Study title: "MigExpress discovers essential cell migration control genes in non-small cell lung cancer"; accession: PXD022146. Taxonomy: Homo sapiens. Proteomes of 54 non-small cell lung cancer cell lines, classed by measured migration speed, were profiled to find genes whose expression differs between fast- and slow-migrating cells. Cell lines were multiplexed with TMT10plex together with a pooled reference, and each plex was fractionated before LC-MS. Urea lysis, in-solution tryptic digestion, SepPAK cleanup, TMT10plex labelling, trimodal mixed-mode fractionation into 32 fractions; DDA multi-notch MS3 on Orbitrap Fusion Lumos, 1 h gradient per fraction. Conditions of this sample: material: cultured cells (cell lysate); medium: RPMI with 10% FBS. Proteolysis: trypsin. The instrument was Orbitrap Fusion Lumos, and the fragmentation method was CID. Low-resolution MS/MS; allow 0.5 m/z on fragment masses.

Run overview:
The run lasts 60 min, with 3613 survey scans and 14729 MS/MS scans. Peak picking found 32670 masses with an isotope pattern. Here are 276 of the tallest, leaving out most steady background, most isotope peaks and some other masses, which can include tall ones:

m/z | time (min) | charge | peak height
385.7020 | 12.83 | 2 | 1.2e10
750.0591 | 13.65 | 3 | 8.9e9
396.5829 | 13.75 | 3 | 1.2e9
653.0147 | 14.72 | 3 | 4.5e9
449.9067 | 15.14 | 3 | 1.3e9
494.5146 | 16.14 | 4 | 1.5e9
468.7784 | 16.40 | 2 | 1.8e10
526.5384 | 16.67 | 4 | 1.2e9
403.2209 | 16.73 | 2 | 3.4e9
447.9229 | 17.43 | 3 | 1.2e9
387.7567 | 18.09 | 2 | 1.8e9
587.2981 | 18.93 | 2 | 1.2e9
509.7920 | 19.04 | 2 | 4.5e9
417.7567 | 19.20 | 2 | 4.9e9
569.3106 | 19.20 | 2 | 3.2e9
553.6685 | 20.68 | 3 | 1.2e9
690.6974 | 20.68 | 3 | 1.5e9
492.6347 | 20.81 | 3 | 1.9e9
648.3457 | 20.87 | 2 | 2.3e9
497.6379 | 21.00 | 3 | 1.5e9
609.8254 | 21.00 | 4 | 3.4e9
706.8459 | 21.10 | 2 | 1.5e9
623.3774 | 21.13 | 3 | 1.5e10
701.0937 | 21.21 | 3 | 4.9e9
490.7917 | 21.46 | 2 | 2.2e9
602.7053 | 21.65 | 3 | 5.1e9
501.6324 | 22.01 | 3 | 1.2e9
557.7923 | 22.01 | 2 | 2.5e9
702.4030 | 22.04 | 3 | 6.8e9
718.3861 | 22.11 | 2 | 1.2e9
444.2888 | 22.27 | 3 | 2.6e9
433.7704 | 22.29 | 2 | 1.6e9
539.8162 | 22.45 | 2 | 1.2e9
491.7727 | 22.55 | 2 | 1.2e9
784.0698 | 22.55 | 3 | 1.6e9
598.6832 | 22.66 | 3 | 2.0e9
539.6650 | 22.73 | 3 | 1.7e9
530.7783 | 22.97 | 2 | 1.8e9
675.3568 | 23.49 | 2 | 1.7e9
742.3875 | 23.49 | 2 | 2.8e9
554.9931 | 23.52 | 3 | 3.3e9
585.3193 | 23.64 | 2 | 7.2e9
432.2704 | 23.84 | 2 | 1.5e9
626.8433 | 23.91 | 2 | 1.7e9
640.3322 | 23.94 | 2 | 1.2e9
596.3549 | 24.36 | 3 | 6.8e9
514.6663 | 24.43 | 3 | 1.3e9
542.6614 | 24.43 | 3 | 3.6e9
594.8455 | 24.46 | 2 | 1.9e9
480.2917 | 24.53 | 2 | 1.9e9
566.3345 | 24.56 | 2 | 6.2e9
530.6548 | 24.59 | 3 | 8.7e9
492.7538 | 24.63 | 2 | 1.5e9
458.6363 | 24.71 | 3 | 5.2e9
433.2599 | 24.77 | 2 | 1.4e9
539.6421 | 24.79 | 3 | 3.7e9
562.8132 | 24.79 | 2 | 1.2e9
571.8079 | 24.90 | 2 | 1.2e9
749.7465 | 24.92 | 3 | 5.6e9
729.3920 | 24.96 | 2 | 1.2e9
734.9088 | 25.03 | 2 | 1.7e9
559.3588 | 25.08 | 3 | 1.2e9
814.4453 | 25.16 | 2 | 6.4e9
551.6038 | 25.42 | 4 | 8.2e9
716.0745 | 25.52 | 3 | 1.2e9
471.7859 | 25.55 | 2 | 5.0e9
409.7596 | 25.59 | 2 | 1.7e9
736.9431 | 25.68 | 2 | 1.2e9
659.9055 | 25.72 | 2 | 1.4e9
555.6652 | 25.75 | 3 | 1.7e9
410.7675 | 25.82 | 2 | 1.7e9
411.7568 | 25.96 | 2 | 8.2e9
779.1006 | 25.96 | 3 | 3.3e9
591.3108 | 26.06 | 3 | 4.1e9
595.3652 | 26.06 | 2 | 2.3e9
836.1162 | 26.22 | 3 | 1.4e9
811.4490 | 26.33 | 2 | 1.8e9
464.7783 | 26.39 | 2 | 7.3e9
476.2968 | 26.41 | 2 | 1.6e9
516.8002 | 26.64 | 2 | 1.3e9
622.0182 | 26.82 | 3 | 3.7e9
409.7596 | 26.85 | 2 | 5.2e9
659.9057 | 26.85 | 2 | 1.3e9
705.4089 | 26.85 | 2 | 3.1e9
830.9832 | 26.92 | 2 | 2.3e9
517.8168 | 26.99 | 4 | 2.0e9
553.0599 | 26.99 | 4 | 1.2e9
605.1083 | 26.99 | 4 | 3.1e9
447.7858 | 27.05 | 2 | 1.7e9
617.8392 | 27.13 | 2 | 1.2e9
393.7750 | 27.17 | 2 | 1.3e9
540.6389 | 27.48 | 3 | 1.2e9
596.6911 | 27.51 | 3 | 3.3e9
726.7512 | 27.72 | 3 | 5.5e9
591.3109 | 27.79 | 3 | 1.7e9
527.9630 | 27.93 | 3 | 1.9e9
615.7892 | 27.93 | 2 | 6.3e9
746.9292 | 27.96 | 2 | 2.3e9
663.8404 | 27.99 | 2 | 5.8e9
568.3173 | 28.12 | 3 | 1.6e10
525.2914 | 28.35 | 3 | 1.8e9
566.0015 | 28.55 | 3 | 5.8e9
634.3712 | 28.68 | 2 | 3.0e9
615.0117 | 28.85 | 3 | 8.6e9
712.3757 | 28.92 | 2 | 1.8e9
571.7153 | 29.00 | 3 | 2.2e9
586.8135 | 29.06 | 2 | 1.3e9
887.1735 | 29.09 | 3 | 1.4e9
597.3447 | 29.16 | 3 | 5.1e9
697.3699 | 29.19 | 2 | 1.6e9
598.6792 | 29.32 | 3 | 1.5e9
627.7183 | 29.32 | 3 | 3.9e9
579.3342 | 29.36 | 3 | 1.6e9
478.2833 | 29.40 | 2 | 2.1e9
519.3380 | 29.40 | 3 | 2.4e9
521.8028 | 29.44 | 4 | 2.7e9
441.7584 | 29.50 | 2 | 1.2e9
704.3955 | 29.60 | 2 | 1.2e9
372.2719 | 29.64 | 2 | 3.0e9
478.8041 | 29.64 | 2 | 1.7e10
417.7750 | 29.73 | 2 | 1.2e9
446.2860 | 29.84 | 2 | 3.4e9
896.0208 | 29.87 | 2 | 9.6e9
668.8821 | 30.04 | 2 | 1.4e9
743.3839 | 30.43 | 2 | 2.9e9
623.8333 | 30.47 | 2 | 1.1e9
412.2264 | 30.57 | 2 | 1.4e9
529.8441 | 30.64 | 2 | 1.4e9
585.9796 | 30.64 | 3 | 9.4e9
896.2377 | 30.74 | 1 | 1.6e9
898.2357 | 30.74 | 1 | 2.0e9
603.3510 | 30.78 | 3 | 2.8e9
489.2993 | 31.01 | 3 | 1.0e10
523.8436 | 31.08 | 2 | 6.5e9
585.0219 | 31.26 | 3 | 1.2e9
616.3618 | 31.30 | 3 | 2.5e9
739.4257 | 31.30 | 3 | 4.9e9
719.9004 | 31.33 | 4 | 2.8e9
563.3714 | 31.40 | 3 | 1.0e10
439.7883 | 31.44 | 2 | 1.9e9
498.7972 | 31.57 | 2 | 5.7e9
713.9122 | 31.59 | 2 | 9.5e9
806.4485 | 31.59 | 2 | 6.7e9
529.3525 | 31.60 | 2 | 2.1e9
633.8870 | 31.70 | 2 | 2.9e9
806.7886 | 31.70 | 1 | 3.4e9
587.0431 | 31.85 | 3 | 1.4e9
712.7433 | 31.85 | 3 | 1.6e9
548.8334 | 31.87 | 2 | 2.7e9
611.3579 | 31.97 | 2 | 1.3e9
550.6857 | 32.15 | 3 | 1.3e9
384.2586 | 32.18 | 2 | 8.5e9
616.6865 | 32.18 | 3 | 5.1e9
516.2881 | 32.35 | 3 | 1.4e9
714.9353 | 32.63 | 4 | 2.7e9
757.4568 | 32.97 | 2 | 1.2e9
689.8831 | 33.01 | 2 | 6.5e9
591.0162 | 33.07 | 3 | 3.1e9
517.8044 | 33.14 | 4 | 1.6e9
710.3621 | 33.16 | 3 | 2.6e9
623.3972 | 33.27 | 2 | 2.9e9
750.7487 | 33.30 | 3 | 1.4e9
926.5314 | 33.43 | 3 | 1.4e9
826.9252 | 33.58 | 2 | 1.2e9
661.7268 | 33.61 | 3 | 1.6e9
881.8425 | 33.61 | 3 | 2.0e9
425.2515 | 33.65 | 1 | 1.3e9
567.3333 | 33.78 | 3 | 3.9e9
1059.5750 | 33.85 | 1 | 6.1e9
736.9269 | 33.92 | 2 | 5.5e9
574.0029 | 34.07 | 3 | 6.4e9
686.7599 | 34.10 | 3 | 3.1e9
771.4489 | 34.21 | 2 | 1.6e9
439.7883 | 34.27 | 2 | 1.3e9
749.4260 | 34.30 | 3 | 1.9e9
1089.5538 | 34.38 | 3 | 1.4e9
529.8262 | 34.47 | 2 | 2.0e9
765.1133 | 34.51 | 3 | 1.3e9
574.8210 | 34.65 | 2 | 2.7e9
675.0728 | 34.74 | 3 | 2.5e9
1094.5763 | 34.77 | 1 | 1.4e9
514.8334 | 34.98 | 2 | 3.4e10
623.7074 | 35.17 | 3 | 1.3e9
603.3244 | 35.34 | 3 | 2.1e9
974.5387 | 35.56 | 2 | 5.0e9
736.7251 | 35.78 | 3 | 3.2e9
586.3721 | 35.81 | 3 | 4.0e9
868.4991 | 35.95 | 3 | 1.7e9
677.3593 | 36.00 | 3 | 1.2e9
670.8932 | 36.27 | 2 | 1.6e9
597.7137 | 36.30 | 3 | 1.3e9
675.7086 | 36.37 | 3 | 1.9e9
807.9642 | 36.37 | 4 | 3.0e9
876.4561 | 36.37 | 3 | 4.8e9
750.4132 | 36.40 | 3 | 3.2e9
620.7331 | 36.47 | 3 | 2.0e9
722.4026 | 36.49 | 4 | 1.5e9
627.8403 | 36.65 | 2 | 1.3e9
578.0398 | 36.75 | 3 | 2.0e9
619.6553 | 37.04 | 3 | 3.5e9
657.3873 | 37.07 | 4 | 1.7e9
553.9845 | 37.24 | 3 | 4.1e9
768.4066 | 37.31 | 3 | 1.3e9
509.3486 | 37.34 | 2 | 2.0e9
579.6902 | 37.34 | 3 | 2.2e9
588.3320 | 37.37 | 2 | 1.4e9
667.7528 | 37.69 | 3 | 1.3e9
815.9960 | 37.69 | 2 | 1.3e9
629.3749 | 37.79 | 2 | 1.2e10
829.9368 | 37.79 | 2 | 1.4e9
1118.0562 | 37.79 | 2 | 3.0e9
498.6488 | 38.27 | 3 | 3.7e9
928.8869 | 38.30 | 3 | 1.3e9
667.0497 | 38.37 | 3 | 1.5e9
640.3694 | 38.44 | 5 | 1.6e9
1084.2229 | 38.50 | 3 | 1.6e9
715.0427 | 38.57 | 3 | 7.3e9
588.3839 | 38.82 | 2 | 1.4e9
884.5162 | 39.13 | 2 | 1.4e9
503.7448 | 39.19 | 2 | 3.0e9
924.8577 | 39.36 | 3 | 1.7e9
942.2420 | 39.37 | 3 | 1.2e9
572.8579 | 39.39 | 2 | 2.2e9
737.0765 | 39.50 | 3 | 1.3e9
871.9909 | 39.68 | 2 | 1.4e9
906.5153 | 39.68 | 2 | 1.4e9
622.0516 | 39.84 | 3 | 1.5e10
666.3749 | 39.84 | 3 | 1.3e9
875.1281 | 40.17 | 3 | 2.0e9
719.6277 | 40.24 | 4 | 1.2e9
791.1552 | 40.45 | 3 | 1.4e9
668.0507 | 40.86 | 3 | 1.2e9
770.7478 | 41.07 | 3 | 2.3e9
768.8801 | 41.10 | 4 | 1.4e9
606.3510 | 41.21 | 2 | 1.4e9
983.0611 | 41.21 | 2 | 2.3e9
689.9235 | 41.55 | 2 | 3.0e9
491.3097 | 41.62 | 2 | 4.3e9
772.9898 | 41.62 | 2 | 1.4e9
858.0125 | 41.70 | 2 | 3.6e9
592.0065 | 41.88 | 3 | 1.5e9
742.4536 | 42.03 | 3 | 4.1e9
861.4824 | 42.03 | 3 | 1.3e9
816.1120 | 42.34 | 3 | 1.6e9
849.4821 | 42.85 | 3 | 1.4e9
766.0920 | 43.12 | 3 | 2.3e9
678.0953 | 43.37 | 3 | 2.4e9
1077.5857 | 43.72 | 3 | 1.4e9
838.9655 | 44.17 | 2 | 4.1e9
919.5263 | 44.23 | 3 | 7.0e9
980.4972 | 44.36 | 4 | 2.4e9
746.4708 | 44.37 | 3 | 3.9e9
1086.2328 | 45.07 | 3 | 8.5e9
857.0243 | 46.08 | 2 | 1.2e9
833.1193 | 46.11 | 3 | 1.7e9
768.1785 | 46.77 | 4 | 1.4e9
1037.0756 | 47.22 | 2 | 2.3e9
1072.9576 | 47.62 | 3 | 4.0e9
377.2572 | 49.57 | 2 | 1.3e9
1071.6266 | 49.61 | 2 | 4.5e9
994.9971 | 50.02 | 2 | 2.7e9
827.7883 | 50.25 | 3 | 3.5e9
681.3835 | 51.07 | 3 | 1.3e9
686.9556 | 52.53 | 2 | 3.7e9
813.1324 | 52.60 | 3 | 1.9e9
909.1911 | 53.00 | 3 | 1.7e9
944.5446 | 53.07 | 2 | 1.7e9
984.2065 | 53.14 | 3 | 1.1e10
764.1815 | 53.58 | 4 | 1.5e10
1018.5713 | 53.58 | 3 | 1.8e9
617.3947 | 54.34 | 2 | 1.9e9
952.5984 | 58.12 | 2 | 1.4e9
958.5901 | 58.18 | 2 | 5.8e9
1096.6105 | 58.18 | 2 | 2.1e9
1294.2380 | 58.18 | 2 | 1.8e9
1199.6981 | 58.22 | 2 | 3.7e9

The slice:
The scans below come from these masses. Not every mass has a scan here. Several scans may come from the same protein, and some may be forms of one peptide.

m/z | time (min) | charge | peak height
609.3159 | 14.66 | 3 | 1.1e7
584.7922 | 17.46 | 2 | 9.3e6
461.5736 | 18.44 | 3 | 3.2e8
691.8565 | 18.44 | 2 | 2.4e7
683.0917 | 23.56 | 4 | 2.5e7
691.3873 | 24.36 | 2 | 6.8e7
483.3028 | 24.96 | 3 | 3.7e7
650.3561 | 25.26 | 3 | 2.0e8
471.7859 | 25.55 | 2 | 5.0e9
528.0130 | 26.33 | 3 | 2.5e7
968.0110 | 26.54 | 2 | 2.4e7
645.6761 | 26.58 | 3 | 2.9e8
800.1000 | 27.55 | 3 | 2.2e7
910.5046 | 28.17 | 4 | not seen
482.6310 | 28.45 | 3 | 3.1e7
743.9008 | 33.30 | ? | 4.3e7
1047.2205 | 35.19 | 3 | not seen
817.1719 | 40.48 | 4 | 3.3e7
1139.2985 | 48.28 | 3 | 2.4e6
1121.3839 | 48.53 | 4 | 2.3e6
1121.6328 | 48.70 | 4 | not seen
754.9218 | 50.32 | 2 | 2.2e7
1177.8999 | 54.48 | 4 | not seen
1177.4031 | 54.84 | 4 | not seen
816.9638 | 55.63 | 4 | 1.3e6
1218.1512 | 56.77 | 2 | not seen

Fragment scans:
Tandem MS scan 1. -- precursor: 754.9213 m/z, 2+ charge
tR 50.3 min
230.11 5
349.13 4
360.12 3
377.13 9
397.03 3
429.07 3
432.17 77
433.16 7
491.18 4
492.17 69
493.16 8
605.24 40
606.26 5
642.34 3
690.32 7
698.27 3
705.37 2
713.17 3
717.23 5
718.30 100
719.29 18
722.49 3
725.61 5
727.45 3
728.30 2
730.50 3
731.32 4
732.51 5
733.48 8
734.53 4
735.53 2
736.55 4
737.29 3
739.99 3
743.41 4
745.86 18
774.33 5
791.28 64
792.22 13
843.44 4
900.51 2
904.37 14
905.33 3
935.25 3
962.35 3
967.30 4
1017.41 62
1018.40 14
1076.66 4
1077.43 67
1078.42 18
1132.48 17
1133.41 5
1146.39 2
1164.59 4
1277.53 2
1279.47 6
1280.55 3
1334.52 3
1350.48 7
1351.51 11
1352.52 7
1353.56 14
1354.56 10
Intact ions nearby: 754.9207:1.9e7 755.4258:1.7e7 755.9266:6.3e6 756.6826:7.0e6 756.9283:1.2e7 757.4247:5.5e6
Fragment annotation:
432.17 → y4
791.28 → y7
904.37 → y8
1017.41 → y9
1132.48 → y10
377.13 → b1
492.17 → b2
605.24 → b3
718.30 → b4
962.35 → b6
1077.43 → b7
1164.59 → b8
1277.53 → b9
1334.52 → b10
774.33 → y7-NH3
1146.39 → b8-H2O
349.13 → a1
690.32 → a4
745.86 → parent-H2O++
433.16 → y4 iso1
493.16 → b2 iso1
606.26 → b3 iso1
719.29 → b4 iso1
792.22 → y7 iso1
905.33 → y8 iso1
1018.40 → y9 iso1
1078.42 → b7 iso1
1133.41 → y10 iso1
Candidate: (tmt)-FDLIPFDSLGR [99%]

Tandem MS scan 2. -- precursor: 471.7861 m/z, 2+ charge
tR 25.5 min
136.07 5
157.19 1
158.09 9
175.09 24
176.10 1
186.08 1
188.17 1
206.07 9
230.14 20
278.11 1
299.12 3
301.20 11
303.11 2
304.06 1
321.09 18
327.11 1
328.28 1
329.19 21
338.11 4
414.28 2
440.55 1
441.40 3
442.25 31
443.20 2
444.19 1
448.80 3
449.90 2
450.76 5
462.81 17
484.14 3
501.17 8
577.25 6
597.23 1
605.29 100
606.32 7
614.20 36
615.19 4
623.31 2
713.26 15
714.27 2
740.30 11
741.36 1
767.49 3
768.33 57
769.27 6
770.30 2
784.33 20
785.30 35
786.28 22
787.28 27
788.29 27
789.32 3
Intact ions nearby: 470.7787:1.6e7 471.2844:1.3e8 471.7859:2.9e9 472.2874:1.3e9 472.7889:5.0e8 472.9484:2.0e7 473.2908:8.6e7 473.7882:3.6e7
Fragment annotation: no ion series assigned
Candidate: none found

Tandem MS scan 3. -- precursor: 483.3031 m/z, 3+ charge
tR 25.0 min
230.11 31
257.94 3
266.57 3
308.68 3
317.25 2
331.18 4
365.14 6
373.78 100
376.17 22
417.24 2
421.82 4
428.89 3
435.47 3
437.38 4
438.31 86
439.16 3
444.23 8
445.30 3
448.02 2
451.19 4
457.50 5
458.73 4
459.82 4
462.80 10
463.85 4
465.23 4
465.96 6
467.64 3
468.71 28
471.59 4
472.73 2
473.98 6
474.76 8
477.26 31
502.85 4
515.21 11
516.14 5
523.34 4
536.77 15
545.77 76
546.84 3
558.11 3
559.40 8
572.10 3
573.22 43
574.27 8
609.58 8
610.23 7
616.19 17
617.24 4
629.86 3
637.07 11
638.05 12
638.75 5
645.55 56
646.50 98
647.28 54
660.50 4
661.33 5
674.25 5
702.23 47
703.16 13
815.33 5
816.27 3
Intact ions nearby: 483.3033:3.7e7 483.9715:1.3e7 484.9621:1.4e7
Fragment annotation:
376.17 → y1
373.78 → y4++
438.31 → y5++
502.85 → y6++
559.40 → y7++
331.18 → b1
444.23 → b2
573.22 → b3
702.23 → b4
815.33 → b5
536.77 → b7++
515.21 → y2-NH3
616.19 → y3-NH3
477.26 → parent-H2O+++
445.30 → b2 iso1
516.14 → y2-NH3 iso1
574.27 → b3 iso1
617.24 → y3-NH3 iso1
703.16 → b4 iso1
816.27 → b5 iso1
Candidate: (tmt)-TIEELTRK(tmt) [99%]

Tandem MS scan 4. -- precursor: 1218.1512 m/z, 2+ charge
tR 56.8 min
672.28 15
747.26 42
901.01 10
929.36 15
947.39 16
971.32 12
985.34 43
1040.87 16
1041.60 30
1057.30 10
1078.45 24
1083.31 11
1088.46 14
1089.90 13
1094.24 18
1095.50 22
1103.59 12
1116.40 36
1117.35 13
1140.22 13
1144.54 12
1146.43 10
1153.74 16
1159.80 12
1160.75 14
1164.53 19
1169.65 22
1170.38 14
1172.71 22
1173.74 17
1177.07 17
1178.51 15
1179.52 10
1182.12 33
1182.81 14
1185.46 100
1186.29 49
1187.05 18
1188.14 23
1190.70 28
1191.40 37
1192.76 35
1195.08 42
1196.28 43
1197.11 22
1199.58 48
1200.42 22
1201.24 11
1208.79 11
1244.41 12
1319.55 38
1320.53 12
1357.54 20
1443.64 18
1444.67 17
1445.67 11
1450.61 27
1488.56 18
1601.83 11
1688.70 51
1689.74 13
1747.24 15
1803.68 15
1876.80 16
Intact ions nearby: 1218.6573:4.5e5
Fragment annotation:
672.28 → y6
985.34 → y9
1116.40 → y10
1244.41 → y11
1357.54 → y12
1488.56 → y13
1601.83 → y14
1688.70 → y15
1803.68 → y16
747.26 → b5
947.39 → b7
1078.45 → b8
1191.40 → b9
1319.55 → b10
1450.61 → b11
1876.80 → b15
929.36 → b7-H2O
1117.35 → y10 iso1
1320.53 → b10 iso1
1689.74 → y15 iso1
Candidate: (tmt)-AAFLDSLMLQMPSELPLSSR [99%]

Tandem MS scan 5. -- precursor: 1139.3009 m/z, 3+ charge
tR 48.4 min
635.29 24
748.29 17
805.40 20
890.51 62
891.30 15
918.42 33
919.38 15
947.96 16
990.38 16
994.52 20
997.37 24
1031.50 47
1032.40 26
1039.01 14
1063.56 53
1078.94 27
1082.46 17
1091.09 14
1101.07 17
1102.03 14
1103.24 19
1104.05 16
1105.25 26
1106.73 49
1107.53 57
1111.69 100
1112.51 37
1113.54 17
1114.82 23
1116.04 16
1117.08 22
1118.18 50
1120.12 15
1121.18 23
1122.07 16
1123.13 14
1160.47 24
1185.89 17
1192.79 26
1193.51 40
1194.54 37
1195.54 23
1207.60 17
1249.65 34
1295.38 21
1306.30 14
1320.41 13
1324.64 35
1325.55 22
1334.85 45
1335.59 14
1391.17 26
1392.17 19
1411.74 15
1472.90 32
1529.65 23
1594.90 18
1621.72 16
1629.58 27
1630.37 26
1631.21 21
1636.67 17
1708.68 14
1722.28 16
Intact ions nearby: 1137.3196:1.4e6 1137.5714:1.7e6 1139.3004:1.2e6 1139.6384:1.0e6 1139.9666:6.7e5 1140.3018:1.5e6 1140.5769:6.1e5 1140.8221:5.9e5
Fragment annotation:
997.37 → y7
1160.47 → y8
890.51 → y11++
947.96 → y12++
1063.56 → y14++
1111.69 → y15++
1193.51 → y16++
1249.65 → y17++
1306.30 → y18++
1334.85 → y19++
1391.17 → y20++
1472.90 → y21++
635.29 → b3
748.29 → b4
805.40 → b5
918.42 → b6
1031.50 → b7
1636.67 → b12
1078.94 → b14++
1320.41 → b18++
919.38 → b6 iso1
1032.40 → b7 iso1
Candidate: (tmt)-ELYLGLLYPTEDYK(tmt)VYGYVTNSK(tmt) [99%]

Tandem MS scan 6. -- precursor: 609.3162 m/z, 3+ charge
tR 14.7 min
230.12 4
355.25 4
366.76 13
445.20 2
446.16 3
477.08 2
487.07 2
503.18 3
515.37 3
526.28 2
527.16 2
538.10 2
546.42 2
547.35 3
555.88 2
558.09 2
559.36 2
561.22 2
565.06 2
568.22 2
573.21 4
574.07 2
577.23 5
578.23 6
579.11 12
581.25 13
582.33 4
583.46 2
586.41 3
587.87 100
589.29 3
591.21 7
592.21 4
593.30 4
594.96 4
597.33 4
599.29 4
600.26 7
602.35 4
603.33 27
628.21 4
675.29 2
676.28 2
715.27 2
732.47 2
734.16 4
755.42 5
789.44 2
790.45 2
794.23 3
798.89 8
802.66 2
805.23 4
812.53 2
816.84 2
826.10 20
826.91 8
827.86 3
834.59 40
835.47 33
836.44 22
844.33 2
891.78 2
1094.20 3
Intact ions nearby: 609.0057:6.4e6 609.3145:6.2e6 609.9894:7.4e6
Fragment annotation:
366.76 → y4++
675.29 → y9++
755.42 → y10++
477.08 → b2
734.16 → b4
805.23 → b5
591.21 → b8++
826.10 → b10++
515.37 → y2-NH3
578.23 → a3
603.33 → parent-H2O+++
Candidate: (tmt)-SC(cam)EQAC(cam)ESLK(tmt)R [98%]

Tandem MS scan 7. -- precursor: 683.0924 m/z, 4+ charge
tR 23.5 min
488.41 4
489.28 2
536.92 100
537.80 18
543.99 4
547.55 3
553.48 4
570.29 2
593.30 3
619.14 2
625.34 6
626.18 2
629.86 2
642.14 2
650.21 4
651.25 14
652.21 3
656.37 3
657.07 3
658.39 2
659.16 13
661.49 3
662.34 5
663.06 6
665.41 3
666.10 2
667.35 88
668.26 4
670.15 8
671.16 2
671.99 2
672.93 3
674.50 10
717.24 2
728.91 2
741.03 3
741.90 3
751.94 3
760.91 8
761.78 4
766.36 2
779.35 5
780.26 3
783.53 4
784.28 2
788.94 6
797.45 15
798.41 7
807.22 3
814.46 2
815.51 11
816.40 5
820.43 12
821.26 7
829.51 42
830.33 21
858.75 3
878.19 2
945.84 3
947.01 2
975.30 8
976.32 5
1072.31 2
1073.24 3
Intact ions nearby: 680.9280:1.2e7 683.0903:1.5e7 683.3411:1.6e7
Fragment annotation:
593.30 → y5
779.35 → y7
536.92 → y10++
760.91 → b11++
829.51 → b12++
651.25 → b15+++
820.43 → b12-H2O++ or b20+++
780.26 → y7 iso1
Candidate: (tmt)-LM(ox)ENMRNDIASHPPVEGSYAPR [75%] or (tmt)-LMENM(ox)RNDIASHPPVEGSYAPR [25%]
The peaks do not settle the modification site.

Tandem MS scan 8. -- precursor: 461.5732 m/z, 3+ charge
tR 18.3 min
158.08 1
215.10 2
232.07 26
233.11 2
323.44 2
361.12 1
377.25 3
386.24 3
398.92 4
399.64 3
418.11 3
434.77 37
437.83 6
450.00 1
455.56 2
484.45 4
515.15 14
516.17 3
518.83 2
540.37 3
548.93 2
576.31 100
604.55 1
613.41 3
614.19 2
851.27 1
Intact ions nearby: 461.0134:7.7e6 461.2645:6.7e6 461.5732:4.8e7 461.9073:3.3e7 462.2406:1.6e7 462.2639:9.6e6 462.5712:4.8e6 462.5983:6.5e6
Fragment annotation:
232.07 → y2
418.11 → y4
515.15 → y5
540.37 → b2
377.25 → b4++
434.77 → b5++
576.31 → b8++
455.56 → parent-H2O+++
516.17 → y5 iso1
Candidate: (tmt)-YFGRDPADGR [99%]

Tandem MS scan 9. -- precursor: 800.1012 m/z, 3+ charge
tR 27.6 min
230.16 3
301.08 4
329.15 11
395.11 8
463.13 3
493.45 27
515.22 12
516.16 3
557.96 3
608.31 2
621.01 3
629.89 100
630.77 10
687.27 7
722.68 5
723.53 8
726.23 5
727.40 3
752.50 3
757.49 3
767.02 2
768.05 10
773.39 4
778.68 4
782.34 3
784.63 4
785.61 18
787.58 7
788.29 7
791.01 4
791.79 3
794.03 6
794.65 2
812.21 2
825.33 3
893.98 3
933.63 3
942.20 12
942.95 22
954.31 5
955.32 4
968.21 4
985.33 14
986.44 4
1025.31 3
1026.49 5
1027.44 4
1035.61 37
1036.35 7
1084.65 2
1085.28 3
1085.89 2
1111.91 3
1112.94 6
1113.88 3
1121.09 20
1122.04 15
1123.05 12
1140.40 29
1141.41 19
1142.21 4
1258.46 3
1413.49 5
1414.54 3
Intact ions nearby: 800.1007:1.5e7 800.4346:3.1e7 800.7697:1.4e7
Fragment annotation:
493.45 → y7++
1258.46 → y10
629.89 → y10++
687.27 → y11++
893.98 → y15++
942.95 → y16++
515.22 → b2
726.23 → b4
825.33 → b5
954.31 → b6
1140.40 → b8
1413.49 → b11
301.08 → a1
329.15 → y3 or b1
985.33 → y7 or b14++
1035.61 → y17++ or b15++
516.16 → b2 iso1
727.40 → b4 iso1
1141.41 → b8 iso1
1414.54 → b11 iso1
Candidate: (tmt)-VWPNVEADGSEPTK(tmt)TPGR [99%]

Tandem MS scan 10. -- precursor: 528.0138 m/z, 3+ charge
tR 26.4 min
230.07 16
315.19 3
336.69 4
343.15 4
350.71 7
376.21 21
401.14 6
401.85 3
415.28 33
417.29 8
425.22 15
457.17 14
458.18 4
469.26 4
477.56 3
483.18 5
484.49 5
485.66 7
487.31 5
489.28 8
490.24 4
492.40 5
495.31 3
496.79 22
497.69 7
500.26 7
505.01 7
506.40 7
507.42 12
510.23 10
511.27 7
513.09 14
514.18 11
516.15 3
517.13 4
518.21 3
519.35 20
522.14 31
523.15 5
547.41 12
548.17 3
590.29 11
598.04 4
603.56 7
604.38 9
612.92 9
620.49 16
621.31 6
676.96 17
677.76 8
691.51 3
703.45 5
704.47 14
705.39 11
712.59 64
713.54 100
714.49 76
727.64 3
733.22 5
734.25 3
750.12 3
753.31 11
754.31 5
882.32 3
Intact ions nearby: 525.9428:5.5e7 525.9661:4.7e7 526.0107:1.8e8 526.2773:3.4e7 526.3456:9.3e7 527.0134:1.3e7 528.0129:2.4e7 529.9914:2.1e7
Fragment annotation:
376.21 → y1
489.28 → y2
590.29 → y3
753.31 → y4
882.32 → y5
620.49 → y6++
343.15 → b1
415.28 → b3++
496.79 → b4++
547.41 → b5++
315.19 → a1
522.14 → parent-H2O+++
754.31 → y4 iso1
Candidate: (tmt)-LK(tmt)EYTIK(tmt) [99%]

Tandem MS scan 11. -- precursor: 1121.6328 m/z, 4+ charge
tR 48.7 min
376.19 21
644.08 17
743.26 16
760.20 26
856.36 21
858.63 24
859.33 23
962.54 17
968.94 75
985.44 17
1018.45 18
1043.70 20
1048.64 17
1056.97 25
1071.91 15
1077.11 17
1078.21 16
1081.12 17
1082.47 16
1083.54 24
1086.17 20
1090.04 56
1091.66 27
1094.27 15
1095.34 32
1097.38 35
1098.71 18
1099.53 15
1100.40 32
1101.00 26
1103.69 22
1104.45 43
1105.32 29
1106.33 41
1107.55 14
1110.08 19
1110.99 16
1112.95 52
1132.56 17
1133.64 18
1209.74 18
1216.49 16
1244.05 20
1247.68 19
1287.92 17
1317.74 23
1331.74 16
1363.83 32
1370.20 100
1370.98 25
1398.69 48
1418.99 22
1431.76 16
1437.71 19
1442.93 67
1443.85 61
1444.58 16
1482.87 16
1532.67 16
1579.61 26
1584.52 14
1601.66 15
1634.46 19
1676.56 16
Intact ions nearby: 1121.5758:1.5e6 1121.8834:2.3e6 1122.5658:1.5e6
Fragment annotation:
376.19 → y1
1133.64 → y6
1418.99 → y9
859.33 → y18+++
968.94 → y21+++
1634.46 → y24++
1090.04 → y24+++
743.26 → b5
856.36 → b6
1579.61 → b12
1083.54 → b18++
1370.20 → b32+++
1216.49 → y16++ or b9
1317.74 → y8 or b10
Candidate: (tmt)-GQTQVLC(cam)TVTFDSLESGIK(tmt)SDQVITAIN(deam)GIK(tmt)DK(tmt) [40%] or (tmt)-GQTQVLC(cam)TVTFDSLESGIK(tmt)SDQVITAINGIK(tmt)DK(tmt) isolated at M+1 [30%]

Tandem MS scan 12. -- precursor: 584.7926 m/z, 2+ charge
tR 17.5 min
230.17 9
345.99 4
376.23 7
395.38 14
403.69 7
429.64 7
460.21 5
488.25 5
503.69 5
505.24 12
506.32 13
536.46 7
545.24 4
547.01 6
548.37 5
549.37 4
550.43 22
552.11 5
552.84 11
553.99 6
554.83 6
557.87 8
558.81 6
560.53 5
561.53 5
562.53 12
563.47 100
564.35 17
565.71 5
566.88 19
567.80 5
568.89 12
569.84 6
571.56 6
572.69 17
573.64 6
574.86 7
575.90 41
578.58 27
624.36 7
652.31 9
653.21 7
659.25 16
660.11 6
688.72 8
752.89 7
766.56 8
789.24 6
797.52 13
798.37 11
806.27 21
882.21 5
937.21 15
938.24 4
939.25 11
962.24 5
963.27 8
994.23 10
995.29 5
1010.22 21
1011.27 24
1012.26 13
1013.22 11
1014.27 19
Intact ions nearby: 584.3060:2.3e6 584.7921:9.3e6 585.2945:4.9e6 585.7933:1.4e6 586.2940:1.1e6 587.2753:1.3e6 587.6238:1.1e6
Fragment annotation:
882.21 → y9
488.25 → b4
545.24 → b5
659.25 → b6
806.27 → b7
937.21 → b8
994.23 → b9
345.99 → y3-NH3
789.24 → b7-NH3
460.21 → a4
575.90 → parent-H2O++
660.11 → b6 iso1
938.24 → b8 iso1
995.29 → b9 iso1
Candidate: (tmt)-GGGSGNFMGR [99%]

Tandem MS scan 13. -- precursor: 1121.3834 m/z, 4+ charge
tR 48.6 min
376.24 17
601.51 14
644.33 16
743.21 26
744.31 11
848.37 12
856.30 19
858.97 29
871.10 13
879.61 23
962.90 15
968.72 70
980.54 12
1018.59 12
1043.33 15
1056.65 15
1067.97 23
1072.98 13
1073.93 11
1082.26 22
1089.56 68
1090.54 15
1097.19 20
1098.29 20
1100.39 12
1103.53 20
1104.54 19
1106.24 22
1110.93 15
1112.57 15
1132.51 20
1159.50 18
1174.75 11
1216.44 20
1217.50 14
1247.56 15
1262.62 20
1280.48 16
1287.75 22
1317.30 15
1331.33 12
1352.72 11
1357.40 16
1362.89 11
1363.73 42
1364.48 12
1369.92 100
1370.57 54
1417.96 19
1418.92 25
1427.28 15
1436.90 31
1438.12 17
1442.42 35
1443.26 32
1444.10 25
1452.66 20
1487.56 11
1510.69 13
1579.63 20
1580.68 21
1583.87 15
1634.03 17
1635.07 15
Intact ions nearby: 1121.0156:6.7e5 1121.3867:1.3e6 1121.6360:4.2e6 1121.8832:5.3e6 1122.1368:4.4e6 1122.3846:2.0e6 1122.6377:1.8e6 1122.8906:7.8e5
Fragment annotation:
376.24 → y1
848.37 → y3
1018.59 → y5
1132.51 → y6
879.61 → y12++
980.54 → y14++
1287.75 → y18++
858.97 → y18+++
1352.72 → y19++
1452.66 → y21++
968.72 → y21+++
1634.03 → y24++
1089.56 → y24+++
1280.48 → y29+++
644.33 → b4
743.21 → b5
856.30 → b6
1216.44 → b9
1579.63 → b12
1427.28 → b22++
1369.92 → b32+++
1100.39 → b8-NH3
1417.96 → y9 or b22-H2O++
1583.87 → b25++ or y23++
744.31 → b5 iso1
1217.50 → b9 iso1
1580.68 → b12 iso1
Candidate: (tmt)-GQTQVLC(cam)TVTFDSLESGIK(tmt)SDQVITAINGIK(tmt)DK(tmt) [99%]

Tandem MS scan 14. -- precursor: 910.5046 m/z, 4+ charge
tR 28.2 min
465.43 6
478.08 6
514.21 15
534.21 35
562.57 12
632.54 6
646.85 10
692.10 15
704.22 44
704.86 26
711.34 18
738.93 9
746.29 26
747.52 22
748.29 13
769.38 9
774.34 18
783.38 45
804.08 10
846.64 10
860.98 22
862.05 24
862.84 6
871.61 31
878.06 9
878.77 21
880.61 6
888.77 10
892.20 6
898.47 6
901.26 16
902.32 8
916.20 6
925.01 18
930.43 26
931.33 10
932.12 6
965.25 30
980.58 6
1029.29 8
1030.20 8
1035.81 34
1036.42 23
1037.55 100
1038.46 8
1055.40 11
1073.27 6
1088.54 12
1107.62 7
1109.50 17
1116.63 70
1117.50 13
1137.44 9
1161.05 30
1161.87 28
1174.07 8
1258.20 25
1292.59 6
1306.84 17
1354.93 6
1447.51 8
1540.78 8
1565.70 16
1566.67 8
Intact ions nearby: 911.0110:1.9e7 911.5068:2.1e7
Fragment annotation:
534.21 → y3
746.29 → y5
1055.40 → y8
711.34 → y11++
804.08 → y13++
860.98 → y14++
925.01 → y15++
1037.55 → y17++
692.10 → y17+++
1073.27 → y18++
1116.63 → y19++
1174.07 → y20++
1258.20 → y22++
1306.84 → y23++
871.61 → y23+++
1354.93 → y24++
930.43 → b7
514.21 → b8++
562.57 → b9++
646.85 → b11++
704.22 → b12++
1565.70 → b14
1109.50 → b20++
1447.51 → b26++
965.25 → b26+++
1035.81 → b28+++
1088.54 → b30+++
774.34 → a5 or b14-H2O++
783.38 → b14++ or y20+++
931.33 → b7 iso1
1566.67 → b14 iso1
Candidate: (tmt)-TARPFGAPPPADSAPQQNGQPLRPLVPDASK(tmt) [99%]

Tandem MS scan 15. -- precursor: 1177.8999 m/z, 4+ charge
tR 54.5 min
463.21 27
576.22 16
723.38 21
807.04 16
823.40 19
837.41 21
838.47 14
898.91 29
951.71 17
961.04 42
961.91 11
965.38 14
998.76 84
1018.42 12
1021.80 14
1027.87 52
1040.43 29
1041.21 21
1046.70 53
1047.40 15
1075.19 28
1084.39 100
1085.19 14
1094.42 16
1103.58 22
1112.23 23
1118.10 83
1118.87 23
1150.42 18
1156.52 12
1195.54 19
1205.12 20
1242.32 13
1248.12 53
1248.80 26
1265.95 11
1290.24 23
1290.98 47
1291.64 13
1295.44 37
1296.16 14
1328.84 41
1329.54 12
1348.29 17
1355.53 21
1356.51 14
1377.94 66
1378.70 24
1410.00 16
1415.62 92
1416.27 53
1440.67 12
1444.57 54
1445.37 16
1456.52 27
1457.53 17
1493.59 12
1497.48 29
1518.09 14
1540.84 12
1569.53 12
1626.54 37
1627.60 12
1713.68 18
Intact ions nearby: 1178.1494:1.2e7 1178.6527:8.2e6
Fragment annotation:
463.21 → y2
576.22 → y3
723.38 → y4
837.41 → y5
965.38 → y6
1094.42 → y7
1195.54 → y8
1355.53 → y9
1456.52 → y10
1626.54 → y12
1713.68 → y13
1295.44 → y28+++
823.40 → b5
1265.95 → b17++
898.91 → b18+++
1440.67 → b19++
961.04 → b19+++
1497.48 → b20++
998.76 → b20+++
1540.84 → b21++
1027.87 → b21+++
1046.70 → b22+++
1084.39 → b23+++
1118.10 → b24+++
1205.12 → b26+++
1248.12 → b27+++
1290.98 → b28+++
1328.84 → b29+++
1377.94 → b30+++
1415.62 → b31+++
1444.57 → b32+++
1569.53 → y11 or b22++
1356.51 → y9 iso1
1457.53 → y10 iso1
1627.60 → y12 iso1
Candidate: (tmt)-FAVYLPPK(tmt)AETGK(tmt)C(cam)PALYWLSGLTC(cam)TEQNFISK(tmt) isolated at M+2 [99%]

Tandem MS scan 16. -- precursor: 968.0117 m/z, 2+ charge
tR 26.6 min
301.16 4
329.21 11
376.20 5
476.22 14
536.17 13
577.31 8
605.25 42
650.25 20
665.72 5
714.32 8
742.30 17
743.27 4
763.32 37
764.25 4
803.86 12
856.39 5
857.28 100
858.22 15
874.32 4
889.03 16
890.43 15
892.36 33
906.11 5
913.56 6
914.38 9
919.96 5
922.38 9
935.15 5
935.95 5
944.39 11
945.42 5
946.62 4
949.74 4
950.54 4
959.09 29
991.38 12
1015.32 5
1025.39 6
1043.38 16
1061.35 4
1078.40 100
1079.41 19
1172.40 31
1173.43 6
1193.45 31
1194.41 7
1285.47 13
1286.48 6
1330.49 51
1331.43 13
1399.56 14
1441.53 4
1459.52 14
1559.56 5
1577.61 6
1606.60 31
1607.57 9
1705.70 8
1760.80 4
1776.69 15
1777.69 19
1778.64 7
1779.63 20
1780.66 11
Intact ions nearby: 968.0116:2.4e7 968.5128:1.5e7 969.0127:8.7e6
Fragment annotation:
376.20 → y1
536.17 → y2
650.25 → y3
763.32 → y4
892.36 → y5
991.38 → y6
1078.40 → y7
1193.45 → y8
1330.49 → y9
665.72 → y9++
1459.52 → y10
1606.60 → y11
803.86 → y11++
329.21 → b1
476.22 → b2
605.25 → b3
742.30 → b4
857.28 → b5
944.39 → b6
1043.38 → b7
1172.40 → b8
1285.47 → b9
1399.56 → b10
1559.56 → b11
874.32 → y5-H2O
1061.35 → y7-NH3
1441.53 → y10-H2O
1025.39 → b7-H2O
301.16 → a1
577.31 → a3
714.32 → a4
1015.32 → a7
959.09 → parent-H2O++
743.27 → b4 iso1
764.25 → y4 iso1
858.22 → b5 iso1
945.42 → b6 iso1
1079.41 → y7 iso1
1173.43 → b8 iso1
1194.41 → y8 iso1
1286.48 → b9 iso1
1331.43 → y9 iso1
1607.57 → y11 iso1
Candidate: (tmt)-VFEHDSVELNC(cam)K(tmt) [99%]

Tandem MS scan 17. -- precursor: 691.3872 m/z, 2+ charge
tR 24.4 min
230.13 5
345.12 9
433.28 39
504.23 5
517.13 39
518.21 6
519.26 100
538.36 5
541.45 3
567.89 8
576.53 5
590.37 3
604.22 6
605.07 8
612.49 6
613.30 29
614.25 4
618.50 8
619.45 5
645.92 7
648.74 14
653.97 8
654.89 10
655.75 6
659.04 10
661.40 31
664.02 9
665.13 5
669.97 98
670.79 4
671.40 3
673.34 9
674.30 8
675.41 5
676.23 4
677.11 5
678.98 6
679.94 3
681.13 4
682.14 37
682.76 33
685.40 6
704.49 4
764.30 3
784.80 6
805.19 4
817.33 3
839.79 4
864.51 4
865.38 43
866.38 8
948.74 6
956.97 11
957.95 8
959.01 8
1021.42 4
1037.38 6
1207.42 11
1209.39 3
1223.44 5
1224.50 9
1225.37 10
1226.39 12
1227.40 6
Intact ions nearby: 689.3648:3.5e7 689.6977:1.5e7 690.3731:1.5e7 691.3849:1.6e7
Fragment annotation:
865.38 → y4
433.28 → y4++
1037.38 → y6
519.26 → y6++
345.12 → b1
517.13 → b3
1021.42 → b5
1207.42 → b6
682.14 → parent-H2O++
518.21 → b3 iso1
866.38 → y4 iso1
Candidate: (tmt)-DGDK(tmt)FWR [65%]

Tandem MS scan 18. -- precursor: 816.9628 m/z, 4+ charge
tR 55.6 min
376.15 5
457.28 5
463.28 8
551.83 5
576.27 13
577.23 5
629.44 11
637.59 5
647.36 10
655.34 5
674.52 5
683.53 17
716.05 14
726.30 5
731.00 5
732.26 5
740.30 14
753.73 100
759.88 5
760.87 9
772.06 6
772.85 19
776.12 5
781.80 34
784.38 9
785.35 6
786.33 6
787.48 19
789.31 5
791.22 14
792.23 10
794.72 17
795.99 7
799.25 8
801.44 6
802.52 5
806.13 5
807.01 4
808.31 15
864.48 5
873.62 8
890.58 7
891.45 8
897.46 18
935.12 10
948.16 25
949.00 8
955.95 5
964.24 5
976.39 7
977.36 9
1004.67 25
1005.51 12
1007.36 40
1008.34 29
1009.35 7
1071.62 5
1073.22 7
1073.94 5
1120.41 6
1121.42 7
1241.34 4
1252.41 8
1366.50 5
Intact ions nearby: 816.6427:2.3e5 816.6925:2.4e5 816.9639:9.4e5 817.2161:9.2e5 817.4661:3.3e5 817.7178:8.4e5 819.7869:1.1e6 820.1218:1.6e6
Fragment annotation:
376.15 → y1
463.28 → y2
576.27 → y3
647.36 → y4
784.38 → y5
457.28 → y6++
890.58 → y15++
948.16 → y16++
1004.67 → y17++
1073.22 → y18++
716.05 → y18+++
753.73 → y19+++
732.26 → b5
789.31 → b6
1007.36 → b7
1120.41 → b8
629.44 → b9++
864.48 → b14++
873.62 → b22+++
935.12 → b24+++
577.23 → y3 iso1
1008.34 → b7 iso1
Candidate: (tmt)-AGNFIGW(diox)LHIDGANLSVLLVEHALSK(tmt) [90%]

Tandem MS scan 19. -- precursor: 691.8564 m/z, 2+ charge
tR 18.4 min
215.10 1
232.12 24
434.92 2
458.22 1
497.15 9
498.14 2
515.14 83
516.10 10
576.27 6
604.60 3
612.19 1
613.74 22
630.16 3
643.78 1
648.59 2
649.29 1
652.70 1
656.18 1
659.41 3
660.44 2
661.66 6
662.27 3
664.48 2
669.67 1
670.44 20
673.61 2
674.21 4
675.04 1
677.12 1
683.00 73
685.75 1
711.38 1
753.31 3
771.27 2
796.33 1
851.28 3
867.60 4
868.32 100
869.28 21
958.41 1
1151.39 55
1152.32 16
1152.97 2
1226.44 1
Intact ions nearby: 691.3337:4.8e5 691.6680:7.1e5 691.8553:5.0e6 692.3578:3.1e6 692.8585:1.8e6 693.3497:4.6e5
Same neutral mass as scan 8, at another charge and at about the same time. Shared peaks include that scan's b8++, y2 and y5.
Fragment annotation:
232.12 → y2
515.14 → y5
630.16 → y6
753.31 → b4
868.32 → b5
1151.39 → b8
576.27 → b8++
604.60 → b9++
497.15 → y5-H2O
612.19 → y6-H2O
851.28 → b5-NH3
683.00 → parent-H2O++
516.10 → y5 iso1
869.28 → b5 iso1
1152.32 → b8 iso1
Candidate: (tmt)-YFGRDPADGR [90%]

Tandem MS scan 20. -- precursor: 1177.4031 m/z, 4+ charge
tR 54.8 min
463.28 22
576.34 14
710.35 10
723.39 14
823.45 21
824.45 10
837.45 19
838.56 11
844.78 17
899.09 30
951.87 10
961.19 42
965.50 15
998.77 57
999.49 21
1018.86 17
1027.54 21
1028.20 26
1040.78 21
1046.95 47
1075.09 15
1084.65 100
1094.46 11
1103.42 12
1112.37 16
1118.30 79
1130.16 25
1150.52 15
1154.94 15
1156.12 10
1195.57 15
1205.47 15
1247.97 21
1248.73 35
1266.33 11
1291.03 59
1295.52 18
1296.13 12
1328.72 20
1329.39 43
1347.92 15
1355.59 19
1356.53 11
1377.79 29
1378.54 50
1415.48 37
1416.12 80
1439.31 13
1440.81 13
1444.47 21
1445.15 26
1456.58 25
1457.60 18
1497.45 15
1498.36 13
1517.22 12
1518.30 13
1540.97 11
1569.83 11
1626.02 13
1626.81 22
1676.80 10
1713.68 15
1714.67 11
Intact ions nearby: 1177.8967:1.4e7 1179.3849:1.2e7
Fragment annotation:
463.28 → y2
576.34 → y3
723.39 → y4
837.45 → y5
965.50 → y6
1094.46 → y7
1195.57 → y8
1355.59 → y9
1456.58 → y10
1569.83 → y11
1626.81 → y12
1713.68 → y13
1295.52 → y28+++
710.35 → b4
823.45 → b5
1266.33 → b17++
844.78 → b17+++
1347.92 → b18++
899.09 → b18+++
1440.81 → b19++
961.19 → b19+++
1497.45 → b20++
998.77 → b20+++
1540.97 → b21++
1046.95 → b22+++
1626.02 → b23++
1084.65 → b23+++
1676.80 → b24++
1118.30 → b24+++
1291.03 → b28+++
1415.48 → b31+++
999.49 → b7-H2O
1444.47 → y32+++ or b32+++
824.45 → b5 iso1
838.56 → y5 iso1
1356.53 → y9 iso1
1457.60 → y10 iso1
1714.67 → y13 iso1
Candidate: (tmt)-FAVYLPPK(tmt)AETGK(tmt)C(cam)PALYWLSGLTC(cam)TEQNFISK(tmt) [99%]

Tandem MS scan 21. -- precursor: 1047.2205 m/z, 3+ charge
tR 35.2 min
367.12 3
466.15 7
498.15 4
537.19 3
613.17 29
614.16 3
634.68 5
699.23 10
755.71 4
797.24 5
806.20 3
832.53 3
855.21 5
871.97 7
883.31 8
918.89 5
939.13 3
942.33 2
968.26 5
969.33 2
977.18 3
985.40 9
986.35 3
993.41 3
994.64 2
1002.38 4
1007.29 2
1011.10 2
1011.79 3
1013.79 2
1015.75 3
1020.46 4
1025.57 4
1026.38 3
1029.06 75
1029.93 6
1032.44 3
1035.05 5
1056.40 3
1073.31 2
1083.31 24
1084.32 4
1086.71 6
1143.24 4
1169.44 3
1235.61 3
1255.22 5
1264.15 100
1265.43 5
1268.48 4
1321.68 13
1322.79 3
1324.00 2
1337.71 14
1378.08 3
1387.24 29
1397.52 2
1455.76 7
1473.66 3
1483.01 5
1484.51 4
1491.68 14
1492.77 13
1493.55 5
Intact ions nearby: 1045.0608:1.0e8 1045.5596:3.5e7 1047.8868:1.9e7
Fragment annotation:
466.15 → y4
1002.38 → y8
537.19 → y9++
871.97 → y16++
1029.06 → y19++
1235.61 → y23++
1264.15 → y24++
1321.68 → y25++
1387.24 → y26++
367.12 → b1
498.15 → b2
613.17 → b3
855.21 → b6
1083.31 → b8
1268.48 → b10
1397.52 → b11
1337.71 → b23++
1483.01 → b26++
985.40 → y8-NH3
1056.40 → y9-NH3
883.31 → b15-H2O++
699.23 → b11++ or a5
614.16 → b3 iso1
986.35 → y8-NH3 iso1
1084.32 → b8 iso1
Candidate: (tmt)-HMDGGQIDGQEITATAVLAPWPRPPPR [99%]

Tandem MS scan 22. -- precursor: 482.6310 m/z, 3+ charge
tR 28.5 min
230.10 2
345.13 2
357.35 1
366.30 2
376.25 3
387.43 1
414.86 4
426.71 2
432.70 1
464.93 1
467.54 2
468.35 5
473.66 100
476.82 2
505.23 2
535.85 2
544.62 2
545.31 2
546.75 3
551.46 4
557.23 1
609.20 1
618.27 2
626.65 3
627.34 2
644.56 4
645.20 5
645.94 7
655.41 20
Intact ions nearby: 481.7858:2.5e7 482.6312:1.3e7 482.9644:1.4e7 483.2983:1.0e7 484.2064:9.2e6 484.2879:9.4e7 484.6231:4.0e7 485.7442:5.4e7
Fragment annotation:
376.25 → y1
551.46 → y7++
414.86 → b5++
Candidate: (tmt)-DLVRDLEK(tmt) [90%]

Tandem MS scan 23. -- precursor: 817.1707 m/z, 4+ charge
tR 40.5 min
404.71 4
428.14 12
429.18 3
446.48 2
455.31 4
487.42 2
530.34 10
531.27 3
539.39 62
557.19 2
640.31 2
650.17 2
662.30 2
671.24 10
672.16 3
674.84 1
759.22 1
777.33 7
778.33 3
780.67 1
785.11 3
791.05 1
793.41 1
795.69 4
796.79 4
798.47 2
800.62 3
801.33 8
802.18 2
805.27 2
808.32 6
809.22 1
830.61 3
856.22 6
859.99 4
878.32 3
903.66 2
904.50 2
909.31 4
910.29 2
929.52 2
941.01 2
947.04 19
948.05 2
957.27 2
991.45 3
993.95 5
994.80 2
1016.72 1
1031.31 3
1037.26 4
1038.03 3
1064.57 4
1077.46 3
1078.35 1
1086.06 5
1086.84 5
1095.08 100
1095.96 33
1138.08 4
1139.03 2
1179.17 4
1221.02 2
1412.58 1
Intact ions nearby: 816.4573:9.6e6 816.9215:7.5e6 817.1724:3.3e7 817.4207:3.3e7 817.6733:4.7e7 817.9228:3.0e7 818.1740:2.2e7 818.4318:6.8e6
Fragment annotation:
428.14 → y4
557.19 → y5
671.24 → y6
808.32 → y7
404.71 → y7++
909.31 → y8
455.31 → y8++
1077.46 → y10
539.39 → y10++
640.31 → y12++
1064.57 → y17++
1138.08 → y18++
662.30 → b4
777.33 → b5
878.32 → b6
991.45 → b7
993.95 → b13++
1095.08 → b15++
1179.17 → b17++
947.04 → b21+++
530.34 → y10-H2O++
1086.06 → b15-H2O++
429.18 → y4 iso1
672.16 → y6 iso1
809.22 → y7 iso1
910.29 → y8 iso1
1078.35 → y10 iso1
Candidate: (tmt)-STLMDTLFNTK(tmt)FESDPATHNEPGVR [99%]

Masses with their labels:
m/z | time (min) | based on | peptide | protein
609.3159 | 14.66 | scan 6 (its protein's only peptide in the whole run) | (tmt)-SC(cam)EQAC(cam)ESLK(tmt)R | HELZ (rests on one peptide)
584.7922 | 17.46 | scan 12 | (tmt)-GGGSGNFMGR | HNRNPA3
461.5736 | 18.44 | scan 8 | (tmt)-YFGRDPADGR | PNPT1
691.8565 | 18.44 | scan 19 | (tmt)-YFGRDPADGR | PNPT1
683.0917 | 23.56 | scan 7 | (tmt)-LM(ox)ENMRNDIASHPPVEGSYAPR (site uncertain) | SND1
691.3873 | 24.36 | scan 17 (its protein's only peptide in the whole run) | (tmt)-DGDK(tmt)FWR (uncertain) | LSM4, if the peptide is right (rests on one peptide)
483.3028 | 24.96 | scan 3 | (tmt)-TIEELTRK(tmt) | OPTN
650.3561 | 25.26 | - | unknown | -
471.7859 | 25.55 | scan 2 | unknown | -
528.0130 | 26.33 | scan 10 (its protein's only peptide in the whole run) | (tmt)-LK(tmt)EYTIK(tmt) | DAPK3 (rests on one peptide)
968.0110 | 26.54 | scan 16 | (tmt)-VFEHDSVELNC(cam)K(tmt) | ESD
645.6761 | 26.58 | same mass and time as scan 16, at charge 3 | (tmt)-VFEHDSVELNC(cam)K(tmt) | ESD
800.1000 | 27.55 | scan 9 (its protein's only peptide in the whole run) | (tmt)-VWPNVEADGSEPTK(tmt)TPGR | PIK3C3 (rests on one peptide)
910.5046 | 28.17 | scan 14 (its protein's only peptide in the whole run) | (tmt)-TARPFGAPPPADSAPQQNGQPLRPLVPDASK(tmt) | PDLIM7 (rests on one peptide)
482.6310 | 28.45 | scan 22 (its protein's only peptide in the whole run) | (tmt)-DLVRDLEK(tmt) | TRIM29 (rests on one peptide)
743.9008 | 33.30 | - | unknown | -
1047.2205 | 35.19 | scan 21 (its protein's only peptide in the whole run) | (tmt)-HMDGGQIDGQEITATAVLAPWPRPPPR | RNPS1 (rests on one peptide)
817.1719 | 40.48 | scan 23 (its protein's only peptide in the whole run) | (tmt)-STLMDTLFNTK(tmt)FESDPATHNEPGVR | SEPTIN11 (rests on one peptide)
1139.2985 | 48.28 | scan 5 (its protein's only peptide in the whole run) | (tmt)-ELYLGLLYPTEDYK(tmt)VYGYVTNSK(tmt) | TRAPPC2L (rests on one peptide)
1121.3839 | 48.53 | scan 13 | (tmt)-GQTQVLC(cam)TVTFDSLESGIK(tmt)SDQVITAINGIK(tmt)DK(tmt) | PNPT1
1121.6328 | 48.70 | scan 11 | (tmt)-GQTQVLC(cam)TVTFDSLESGIK(tmt)SDQVITAIN(deam)GIK(tmt)DK(tmt) (only a guess) | PNPT1, if the peptide is right
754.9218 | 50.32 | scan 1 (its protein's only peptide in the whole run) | (tmt)-FDLIPFDSLGR | WWC3 (rests on one peptide)
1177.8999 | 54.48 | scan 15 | (tmt)-FAVYLPPK(tmt)AETGK(tmt)C(cam)PALYWLSGLTC(cam)TEQNFISK(tmt) isolated at M+2 | ESD
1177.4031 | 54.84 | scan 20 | (tmt)-FAVYLPPK(tmt)AETGK(tmt)C(cam)PALYWLSGLTC(cam)TEQNFISK(tmt) | ESD
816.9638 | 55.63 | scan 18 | (tmt)-AGNFIGW(diox)LHIDGANLSVLLVEHALSK(tmt) | SND1
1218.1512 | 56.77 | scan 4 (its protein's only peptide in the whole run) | (tmt)-AAFLDSLMLQMPSELPLSSR | NLRC5 (rests on one peptide)

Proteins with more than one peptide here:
- Scans 7 and 18: 2 peptides of Staphylococcal nuclease domain-containing protein 1 (SND1, Q7KZF4). These scans cover residues 604-629 and 710-731 of its 910 residues.
- Scans 8, 13 and 19: 2 peptides of Polyribonucleotide nucleotidyltransferase 1, mitochondrial (PNPT1, Q8TCS8). These scans cover residues 389-421 and 735-744 of its 783 residues. Scan 11 may belong here too.
- Scans 15, 16 and 20: 2 peptides of S-formylglutathione hydrolase (ESD, P10768). These scans cover residues 18-29 and 32-64 of its 282 residues.